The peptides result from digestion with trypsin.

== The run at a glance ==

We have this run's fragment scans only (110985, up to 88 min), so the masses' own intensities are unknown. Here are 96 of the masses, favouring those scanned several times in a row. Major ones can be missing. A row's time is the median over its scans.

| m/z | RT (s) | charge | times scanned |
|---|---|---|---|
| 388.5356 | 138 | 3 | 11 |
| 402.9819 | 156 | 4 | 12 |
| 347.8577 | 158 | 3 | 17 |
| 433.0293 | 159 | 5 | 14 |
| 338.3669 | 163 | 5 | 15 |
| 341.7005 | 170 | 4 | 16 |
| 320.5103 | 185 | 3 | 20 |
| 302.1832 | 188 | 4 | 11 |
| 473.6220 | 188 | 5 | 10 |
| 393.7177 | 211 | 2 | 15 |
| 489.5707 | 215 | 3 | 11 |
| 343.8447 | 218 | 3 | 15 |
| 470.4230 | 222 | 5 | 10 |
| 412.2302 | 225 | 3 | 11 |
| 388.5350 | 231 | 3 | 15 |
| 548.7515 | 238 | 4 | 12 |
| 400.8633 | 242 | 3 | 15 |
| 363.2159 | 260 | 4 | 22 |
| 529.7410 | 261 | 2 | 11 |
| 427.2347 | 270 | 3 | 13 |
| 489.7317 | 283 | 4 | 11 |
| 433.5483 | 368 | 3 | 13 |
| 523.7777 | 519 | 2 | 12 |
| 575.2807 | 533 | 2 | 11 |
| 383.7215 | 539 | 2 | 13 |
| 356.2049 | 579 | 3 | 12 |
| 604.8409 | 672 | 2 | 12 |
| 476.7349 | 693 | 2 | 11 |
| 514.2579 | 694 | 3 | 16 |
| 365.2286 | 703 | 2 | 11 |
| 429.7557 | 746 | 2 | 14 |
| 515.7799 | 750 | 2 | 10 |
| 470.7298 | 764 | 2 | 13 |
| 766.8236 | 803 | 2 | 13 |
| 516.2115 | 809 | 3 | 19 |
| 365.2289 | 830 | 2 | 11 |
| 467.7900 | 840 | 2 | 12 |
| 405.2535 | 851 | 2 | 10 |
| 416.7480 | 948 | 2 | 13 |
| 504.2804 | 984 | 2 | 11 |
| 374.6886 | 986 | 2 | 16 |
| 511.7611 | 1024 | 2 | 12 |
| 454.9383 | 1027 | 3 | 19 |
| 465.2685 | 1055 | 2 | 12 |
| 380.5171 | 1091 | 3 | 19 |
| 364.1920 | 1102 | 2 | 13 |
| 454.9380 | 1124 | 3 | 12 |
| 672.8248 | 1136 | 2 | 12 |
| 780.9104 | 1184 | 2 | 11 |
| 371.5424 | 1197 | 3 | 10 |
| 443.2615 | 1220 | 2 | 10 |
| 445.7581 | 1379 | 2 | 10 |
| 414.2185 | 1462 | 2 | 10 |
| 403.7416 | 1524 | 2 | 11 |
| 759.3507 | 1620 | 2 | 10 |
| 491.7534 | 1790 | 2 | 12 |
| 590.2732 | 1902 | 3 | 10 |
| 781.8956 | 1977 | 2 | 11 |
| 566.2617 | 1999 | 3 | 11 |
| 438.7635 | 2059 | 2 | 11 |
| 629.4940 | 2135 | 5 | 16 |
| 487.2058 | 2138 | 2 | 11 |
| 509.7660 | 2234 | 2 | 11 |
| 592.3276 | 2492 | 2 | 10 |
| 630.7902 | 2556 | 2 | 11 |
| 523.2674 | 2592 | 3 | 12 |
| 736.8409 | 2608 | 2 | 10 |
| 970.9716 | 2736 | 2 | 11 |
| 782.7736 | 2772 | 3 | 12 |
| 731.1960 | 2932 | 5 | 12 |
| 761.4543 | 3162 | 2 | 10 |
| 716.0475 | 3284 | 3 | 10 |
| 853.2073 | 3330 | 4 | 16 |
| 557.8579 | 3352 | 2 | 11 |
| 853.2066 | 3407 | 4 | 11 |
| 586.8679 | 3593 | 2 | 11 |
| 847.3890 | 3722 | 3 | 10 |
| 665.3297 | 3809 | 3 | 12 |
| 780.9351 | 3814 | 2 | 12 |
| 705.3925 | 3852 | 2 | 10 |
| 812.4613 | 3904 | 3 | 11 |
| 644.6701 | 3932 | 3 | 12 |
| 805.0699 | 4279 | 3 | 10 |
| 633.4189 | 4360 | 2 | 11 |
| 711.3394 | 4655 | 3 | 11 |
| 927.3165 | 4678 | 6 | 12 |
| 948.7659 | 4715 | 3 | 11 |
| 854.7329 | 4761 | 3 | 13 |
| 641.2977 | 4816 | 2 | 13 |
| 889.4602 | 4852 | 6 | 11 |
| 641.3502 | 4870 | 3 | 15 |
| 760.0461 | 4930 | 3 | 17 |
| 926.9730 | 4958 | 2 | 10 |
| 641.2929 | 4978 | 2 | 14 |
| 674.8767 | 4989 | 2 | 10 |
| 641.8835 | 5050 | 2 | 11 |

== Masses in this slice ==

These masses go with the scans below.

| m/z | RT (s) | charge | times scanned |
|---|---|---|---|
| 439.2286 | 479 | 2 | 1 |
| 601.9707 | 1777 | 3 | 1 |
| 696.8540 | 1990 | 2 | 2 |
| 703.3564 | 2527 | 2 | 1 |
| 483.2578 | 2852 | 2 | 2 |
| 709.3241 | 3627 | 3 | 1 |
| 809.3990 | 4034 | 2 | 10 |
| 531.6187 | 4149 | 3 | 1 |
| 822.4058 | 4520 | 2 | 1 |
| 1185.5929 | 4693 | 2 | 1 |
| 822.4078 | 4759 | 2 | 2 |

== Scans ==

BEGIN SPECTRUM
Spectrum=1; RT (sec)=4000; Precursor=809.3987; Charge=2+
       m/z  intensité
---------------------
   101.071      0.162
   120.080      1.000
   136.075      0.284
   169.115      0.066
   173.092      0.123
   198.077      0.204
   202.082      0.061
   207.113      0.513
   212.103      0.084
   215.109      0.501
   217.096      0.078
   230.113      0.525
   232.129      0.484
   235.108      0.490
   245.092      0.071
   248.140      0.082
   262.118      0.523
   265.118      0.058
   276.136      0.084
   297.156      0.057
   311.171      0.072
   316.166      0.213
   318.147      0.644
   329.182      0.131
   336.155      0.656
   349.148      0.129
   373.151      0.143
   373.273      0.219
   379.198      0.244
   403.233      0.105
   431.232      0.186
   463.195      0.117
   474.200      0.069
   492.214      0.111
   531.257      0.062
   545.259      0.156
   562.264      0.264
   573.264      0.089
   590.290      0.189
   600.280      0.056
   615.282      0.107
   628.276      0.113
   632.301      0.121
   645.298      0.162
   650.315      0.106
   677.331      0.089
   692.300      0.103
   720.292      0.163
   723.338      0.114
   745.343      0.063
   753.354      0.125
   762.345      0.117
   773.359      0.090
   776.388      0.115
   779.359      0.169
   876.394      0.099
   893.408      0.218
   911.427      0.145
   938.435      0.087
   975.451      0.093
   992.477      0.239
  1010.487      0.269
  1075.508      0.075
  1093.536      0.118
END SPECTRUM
Match: AYTINSFNVTQFNV
Probability correct: 0.99
Peaks accounted for:
ion	m/z
y2	232.13
y3	379.20
b2	235.11
b3	336.16
b6	650.32
b8	911.43
b9	1010.49
y5-18	590.29
b2-18	217.10
b3-18	318.15
b4-18	431.23
b6-18	632.30
b8-18	893.41
b9-18	992.48
b10-18	1093.54
a2	207.11
NS internal	202.08
TQ-18 internal	212.10
TQ internal	230.11
QF-28 internal	248.14
FN internal	262.12
YT internal	265.12
QF internal	276.14
TIN-18 internal	311.17
TIN internal	329.18
NSF internal	349.15
NSFN internal	463.20
immonium Q	101.07
immonium F	120.08
immonium Y	136.08

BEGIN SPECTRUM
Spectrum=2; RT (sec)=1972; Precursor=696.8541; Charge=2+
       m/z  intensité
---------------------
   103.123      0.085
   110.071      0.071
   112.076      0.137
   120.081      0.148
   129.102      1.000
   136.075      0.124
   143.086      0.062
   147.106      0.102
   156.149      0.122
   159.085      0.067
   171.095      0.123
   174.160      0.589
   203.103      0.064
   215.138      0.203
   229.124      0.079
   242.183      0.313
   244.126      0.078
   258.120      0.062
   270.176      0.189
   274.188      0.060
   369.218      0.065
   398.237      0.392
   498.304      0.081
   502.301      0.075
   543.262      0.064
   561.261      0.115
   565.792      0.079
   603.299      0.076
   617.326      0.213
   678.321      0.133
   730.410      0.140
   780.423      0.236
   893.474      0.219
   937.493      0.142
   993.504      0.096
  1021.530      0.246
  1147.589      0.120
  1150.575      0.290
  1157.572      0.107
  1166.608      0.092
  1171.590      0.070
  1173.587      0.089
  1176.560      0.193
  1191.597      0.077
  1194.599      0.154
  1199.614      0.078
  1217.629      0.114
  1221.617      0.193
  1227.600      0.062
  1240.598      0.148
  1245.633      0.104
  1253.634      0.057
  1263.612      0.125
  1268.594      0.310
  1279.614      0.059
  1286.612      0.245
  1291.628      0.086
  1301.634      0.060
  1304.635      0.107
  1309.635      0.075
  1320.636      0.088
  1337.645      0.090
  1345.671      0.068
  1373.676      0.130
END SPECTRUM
Match: IEEGAYIDVEVR
Probability correct: 0.99
Peaks accounted for:
ion	m/z
y2	274.19
y4	502.30
y5	617.33
y6	730.41
y7	893.47
y9	1021.53
y10	1150.58
y11	1279.61
a2	215.14
immonium Y	136.08

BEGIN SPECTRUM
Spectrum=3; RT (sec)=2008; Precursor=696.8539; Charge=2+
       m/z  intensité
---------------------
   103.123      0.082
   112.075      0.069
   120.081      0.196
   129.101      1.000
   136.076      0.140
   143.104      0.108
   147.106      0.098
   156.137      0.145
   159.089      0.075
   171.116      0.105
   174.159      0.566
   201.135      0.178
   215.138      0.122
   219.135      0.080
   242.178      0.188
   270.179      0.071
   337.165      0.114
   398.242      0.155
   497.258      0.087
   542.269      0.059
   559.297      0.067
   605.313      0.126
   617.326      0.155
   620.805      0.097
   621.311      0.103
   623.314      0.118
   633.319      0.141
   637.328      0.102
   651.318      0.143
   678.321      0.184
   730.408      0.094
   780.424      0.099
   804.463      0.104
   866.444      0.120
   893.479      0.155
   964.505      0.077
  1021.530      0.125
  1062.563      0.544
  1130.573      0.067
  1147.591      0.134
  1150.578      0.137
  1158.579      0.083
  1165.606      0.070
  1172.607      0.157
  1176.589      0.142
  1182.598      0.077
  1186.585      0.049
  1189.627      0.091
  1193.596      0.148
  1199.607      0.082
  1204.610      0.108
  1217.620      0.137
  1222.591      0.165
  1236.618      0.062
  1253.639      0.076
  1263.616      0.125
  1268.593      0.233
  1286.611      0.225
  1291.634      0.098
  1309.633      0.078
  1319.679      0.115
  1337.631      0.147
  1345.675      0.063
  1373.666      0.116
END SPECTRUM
The same precursor as scan 2. The peaks in common include that scan's y5, y6, y7, y9 and y10.
Match: IEEGAYIDVEVR
Probability correct: 0.90
Peaks accounted for:
ion	m/z
y5	617.33
y6	730.41
y7	893.48
y8	964.51
y9	1021.53
y10	1150.58
a2	215.14
immonium Y	136.08

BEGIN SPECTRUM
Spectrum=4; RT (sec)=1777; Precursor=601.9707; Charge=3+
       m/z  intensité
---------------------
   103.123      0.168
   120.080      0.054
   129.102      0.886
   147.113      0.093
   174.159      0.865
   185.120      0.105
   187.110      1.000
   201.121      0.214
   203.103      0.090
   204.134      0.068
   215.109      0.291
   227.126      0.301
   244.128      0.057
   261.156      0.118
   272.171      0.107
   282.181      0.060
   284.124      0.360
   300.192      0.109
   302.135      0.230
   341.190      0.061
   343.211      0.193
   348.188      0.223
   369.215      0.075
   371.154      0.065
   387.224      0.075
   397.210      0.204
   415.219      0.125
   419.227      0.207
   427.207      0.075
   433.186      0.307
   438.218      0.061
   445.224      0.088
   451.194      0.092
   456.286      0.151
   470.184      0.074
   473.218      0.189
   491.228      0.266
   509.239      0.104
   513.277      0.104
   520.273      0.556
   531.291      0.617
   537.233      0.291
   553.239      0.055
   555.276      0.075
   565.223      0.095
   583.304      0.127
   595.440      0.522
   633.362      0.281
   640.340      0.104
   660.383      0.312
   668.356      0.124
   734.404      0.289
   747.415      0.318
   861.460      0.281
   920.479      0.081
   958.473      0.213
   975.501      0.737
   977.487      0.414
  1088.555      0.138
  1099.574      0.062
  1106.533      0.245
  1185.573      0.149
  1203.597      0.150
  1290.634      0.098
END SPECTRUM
Match: DVSIVSPEGGETITASGGK
Probability correct: 0.99
Peaks accounted for:
ion	m/z
y1	147.11
y2	204.13
y3	261.16
y4	348.19
y5	419.23
y6	520.27
y7	633.36
y8	734.40
y11	977.49
y12	1106.53
y13	1203.60
b3	302.14
b4	415.22
y1-18	129.10
y3-17	244.13
y13-18	1185.57
b3-18	284.12
b4-18	397.21
b6-18	583.30
a2	187.11
a4	387.22
VSI-18 internal	282.18
VSI internal	300.19
SPEG internal	371.15

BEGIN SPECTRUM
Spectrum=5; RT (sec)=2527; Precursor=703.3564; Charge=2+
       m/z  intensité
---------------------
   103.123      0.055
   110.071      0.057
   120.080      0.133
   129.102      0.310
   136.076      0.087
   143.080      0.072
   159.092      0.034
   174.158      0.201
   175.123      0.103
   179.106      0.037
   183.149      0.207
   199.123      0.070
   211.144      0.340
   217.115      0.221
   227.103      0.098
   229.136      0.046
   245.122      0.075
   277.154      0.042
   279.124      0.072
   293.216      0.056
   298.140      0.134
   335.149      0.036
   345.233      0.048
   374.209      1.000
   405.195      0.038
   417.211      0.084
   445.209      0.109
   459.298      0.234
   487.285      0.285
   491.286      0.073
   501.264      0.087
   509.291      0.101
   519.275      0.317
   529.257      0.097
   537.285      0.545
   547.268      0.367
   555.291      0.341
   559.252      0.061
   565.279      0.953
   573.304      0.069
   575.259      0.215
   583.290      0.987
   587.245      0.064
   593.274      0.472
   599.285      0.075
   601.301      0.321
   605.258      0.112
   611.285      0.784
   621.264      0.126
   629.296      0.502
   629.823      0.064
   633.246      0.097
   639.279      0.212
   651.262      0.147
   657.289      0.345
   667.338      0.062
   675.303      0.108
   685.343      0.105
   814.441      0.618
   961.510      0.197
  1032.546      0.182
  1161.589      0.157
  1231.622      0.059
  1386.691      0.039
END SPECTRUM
Match: FPEAFPTVQVDR
Probability correct: 0.85
Other contenders: none of these (prob. 0.15)
Peaks accounted for:
ion	m/z
y7	814.44
y8	961.51
y9	1032.55
y10	1161.59
y11(2+)	629.82
b4	445.21
a4	417.21
immonium F	120.08

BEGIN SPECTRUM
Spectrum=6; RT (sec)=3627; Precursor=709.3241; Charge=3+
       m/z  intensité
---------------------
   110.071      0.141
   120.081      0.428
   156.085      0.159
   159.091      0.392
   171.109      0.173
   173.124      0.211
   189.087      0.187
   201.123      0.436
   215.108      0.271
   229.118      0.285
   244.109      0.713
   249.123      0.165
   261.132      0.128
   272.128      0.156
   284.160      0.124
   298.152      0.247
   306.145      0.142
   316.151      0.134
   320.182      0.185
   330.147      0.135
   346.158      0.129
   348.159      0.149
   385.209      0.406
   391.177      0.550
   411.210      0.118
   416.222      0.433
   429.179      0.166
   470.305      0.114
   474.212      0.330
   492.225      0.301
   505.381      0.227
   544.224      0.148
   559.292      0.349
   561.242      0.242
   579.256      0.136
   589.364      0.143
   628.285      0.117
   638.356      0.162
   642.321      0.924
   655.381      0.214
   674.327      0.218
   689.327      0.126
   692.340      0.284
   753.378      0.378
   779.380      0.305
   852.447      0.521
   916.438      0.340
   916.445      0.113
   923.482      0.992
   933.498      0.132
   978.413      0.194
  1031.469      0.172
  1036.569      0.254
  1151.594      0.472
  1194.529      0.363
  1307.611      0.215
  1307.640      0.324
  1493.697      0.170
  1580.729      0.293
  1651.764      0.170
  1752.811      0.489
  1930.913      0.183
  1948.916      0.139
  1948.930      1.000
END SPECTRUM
Match: DVVGYTEDAVVSSDFLGDTH
Probability correct: 0.60
Other contenders: none of these (prob. 0.40)
Peaks accounted for:
ion	m/z
y4	429.18
y6	689.33
y9	978.41
b10-18	1031.47
immonium H	110.07
immonium F	120.08

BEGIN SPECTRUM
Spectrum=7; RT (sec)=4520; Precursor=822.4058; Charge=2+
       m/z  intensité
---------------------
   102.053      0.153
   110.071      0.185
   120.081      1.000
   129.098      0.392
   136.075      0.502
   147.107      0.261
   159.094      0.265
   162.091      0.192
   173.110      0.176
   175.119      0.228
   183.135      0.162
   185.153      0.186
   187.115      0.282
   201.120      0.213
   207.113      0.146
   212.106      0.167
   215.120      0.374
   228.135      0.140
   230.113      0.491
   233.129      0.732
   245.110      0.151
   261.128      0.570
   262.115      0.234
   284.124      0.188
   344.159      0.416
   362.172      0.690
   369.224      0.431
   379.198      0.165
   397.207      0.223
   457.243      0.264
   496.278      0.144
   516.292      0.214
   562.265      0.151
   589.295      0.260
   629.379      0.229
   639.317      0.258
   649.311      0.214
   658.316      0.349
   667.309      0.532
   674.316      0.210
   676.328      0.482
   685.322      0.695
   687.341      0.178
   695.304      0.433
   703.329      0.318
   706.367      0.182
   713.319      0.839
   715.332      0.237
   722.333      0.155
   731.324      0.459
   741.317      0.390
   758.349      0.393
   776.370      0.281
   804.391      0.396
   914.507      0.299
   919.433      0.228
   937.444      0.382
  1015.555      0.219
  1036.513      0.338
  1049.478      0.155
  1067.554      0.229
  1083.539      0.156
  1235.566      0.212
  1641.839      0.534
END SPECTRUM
Compared with scan 1, the neutral mass is about 26.01 Da heavier. Shared peaks include scan 1's y3. Shifted by that mass: that scan's b2 to 261.13, b3 to 362.17, b6 to 676.33, b8 to 937.44, b9 to 1036.51.
Match: (+26.02)-AYTINSFNVTQFNV
Probability correct: 0.90
Peaks accounted for:
ion	m/z
y3	379.20
b2	261.13
b3	362.17
b5	589.30
b6	676.33
b8	937.44
b9	1036.51
y7-17	804.39
b3-18	344.16
b4-18	457.24
b6-18	658.32
b8-18	919.43
a2	233.13
immonium F	120.08
immonium Y	136.08

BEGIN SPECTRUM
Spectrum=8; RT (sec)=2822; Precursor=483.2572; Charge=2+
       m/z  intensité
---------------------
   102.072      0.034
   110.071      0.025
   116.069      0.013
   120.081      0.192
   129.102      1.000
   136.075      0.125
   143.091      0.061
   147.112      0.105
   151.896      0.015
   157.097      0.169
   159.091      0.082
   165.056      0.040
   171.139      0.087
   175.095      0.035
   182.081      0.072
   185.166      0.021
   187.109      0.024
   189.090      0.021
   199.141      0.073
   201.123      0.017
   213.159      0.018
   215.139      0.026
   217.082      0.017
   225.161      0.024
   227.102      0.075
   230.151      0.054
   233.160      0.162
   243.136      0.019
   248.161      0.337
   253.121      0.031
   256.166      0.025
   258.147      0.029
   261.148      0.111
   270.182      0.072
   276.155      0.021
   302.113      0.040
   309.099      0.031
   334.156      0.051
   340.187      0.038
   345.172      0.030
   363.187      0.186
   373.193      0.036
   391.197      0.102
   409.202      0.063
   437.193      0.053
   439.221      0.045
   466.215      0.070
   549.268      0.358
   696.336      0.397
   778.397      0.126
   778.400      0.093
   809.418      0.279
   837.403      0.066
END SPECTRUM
Match: GVLFWDTK
Probability correct: 0.99
Peaks accounted for:
ion	m/z
y1	147.11
y2	248.16
y3	363.19
y4	549.27
y5	696.34
y6	809.42
b2	157.10
b3	270.18
y2-18	230.15
a2	129.10
VL-28 internal	185.17
VL internal	213.16
DT internal	217.08
WD internal	302.11
FW internal	334.16
immonium F	120.08
immonium W	159.09

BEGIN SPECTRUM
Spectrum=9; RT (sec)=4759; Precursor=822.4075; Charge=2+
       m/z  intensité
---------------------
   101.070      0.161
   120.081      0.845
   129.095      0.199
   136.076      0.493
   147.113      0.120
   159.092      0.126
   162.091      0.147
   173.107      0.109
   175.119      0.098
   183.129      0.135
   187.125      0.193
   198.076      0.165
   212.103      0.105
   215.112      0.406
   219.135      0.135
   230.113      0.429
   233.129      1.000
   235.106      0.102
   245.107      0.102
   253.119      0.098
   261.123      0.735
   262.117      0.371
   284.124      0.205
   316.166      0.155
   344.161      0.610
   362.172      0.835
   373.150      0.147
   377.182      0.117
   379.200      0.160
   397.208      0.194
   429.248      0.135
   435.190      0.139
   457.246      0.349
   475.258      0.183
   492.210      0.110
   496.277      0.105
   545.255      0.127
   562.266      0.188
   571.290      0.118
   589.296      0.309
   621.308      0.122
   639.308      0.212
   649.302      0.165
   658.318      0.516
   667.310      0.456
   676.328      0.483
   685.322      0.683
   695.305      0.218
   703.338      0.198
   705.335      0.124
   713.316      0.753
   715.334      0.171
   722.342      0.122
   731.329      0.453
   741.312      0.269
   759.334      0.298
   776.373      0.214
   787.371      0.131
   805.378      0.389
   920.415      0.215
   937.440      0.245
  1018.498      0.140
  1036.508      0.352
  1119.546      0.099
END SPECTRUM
Same precursor as scan 7, but 4 min later. Recurring here: that scan's b2, b3, b5, b6, b8, b9 and y3.
Match: (+26.02)-AYTINSFNVTQFNV
Probability correct: 0.90
Peaks accounted for:
ion	m/z
y3	379.20
b2	261.12
b3	362.17
b4	475.26
b5	589.30
b6	676.33
b8	937.44
b9	1036.51
b3-18	344.16
b4-18	457.25
b5-18	571.29
b6-18	658.32
b7-18	805.38
b8-17	920.42
b9-18	1018.50
b10-18	1119.55
a2	233.13
TQ-18 internal	212.10
TQ internal	230.11
SF internal	235.11
FN internal	262.12
TQF internal	377.18
immonium Q	101.07
immonium F	120.08
immonium Y	136.08

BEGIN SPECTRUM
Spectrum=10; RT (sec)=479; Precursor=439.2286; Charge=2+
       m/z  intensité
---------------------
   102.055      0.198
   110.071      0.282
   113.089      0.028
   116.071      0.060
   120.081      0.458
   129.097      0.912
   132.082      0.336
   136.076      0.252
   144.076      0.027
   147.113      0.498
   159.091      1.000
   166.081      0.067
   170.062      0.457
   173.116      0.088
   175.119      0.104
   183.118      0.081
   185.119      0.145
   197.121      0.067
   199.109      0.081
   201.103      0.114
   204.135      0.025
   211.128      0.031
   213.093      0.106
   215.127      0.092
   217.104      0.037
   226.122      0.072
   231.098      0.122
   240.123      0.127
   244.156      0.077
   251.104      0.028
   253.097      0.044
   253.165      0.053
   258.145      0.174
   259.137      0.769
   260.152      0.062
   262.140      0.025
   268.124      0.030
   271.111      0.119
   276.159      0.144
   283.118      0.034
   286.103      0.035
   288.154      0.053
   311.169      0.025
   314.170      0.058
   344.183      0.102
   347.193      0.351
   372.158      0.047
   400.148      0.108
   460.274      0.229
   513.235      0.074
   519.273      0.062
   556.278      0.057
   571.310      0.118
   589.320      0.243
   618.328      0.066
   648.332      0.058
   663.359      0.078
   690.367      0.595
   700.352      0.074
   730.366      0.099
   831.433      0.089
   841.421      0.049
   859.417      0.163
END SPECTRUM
Match: WTEIAEK with an M+1 precursor
Probability correct: 0.99
Peaks accounted for:
ion	m/z
y1	147.11
y2	276.16
y3	347.19
y4	460.27
y5	589.32
y6	690.37
y2-18	258.15
y5-18	571.31
EIA internal	314.17
TEI internal	344.18
immonium E	102.06
immonium W	159.09

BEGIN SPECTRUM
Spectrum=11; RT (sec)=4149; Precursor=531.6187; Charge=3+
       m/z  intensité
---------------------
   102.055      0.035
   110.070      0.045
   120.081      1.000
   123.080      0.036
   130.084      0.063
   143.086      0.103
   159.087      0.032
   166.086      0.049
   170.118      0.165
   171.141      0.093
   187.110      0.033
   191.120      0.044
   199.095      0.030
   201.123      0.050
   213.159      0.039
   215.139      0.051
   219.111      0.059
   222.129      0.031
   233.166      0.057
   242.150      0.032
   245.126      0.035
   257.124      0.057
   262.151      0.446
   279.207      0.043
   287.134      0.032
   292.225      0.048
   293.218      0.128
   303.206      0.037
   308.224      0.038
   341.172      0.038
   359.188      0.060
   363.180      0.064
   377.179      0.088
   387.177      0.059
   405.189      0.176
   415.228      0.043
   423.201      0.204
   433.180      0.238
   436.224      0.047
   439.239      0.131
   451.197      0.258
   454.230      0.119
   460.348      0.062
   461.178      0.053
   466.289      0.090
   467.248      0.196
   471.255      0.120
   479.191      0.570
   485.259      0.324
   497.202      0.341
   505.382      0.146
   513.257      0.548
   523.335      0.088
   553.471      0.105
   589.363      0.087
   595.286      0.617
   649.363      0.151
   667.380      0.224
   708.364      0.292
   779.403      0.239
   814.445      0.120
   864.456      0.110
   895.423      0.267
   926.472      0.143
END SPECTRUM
Match: QQLTPVFALFADSR
Probability correct: 0.99
Peaks accounted for:
ion	m/z
y2	262.15
y3	377.18
y5	595.29
y6	708.36
y7	779.40
y8	926.47
b2	257.12
b4	471.26
b6	667.38
b7	814.45
y2-17	245.13
b4-17	454.23
b6-18	649.36
immonium F	120.08

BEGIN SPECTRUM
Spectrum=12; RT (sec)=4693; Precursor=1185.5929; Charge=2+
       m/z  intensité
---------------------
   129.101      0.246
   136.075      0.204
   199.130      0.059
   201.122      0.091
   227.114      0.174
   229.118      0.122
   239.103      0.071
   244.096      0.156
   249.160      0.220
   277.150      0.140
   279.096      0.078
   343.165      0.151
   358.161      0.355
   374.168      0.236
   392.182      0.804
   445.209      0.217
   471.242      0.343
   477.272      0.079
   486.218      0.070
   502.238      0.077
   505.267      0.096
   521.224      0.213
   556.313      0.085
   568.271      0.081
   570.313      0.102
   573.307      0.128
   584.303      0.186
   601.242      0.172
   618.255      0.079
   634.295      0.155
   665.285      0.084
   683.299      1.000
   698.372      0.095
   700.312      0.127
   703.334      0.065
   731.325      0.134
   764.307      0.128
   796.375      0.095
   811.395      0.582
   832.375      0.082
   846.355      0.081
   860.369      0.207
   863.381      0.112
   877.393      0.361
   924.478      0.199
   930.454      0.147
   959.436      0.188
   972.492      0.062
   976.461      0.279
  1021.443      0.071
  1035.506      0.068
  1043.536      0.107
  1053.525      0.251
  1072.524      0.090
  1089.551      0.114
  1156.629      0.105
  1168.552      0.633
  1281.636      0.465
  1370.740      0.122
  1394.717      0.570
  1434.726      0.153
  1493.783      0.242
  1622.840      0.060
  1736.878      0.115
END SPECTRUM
Match: IYDLENEVLIDELKPEFAGY
Probability correct: 0.99
Peaks accounted for:
ion	m/z
y2	239.10
y6	683.30
y7	811.40
y8	924.48
y9	1053.53
y10	1168.55
y11	1281.64
y12	1394.72
y13	1493.78
y14	1622.84
y15	1736.88
b2	277.15
b3	392.18
b4	505.27
b7	877.39
b8	976.46
b9	1089.55
y6-18	665.29
y9-18	1035.51
b3-18	374.17
b6-17	731.33
b7-17	860.37
b8-17	959.44
b9-17	1072.52
a2	249.16
a4	477.27
DL-28 internal	201.12
DL internal	229.12
YD internal	279.10
DLE internal	358.16
PEFA internal	445.21
LIDE internal	471.24
LENE internal	486.22
YDLE internal	521.22
immonium Y	136.08

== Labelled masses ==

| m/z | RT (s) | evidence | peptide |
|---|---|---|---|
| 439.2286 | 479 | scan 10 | WTEIAEK with an M+1 precursor |
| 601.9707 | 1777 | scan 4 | DVSIVSPEGGETITASGGK |
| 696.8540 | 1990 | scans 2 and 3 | IEEGAYIDVEVR |
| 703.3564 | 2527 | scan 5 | FPEAFPTVQVDR |
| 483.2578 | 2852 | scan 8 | GVLFWDTK |
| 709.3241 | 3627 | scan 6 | DVVGYTEDAVVSSDFLGDTH (uncertain) |
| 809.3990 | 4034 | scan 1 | AYTINSFNVTQFNV |
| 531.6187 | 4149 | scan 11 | QQLTPVFALFADSR |
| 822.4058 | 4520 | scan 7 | (+26.02)-AYTINSFNVTQFNV |
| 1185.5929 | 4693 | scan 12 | IYDLENEVLIDELKPEFAGY |
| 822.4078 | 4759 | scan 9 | (+26.02)-AYTINSFNVTQFNV |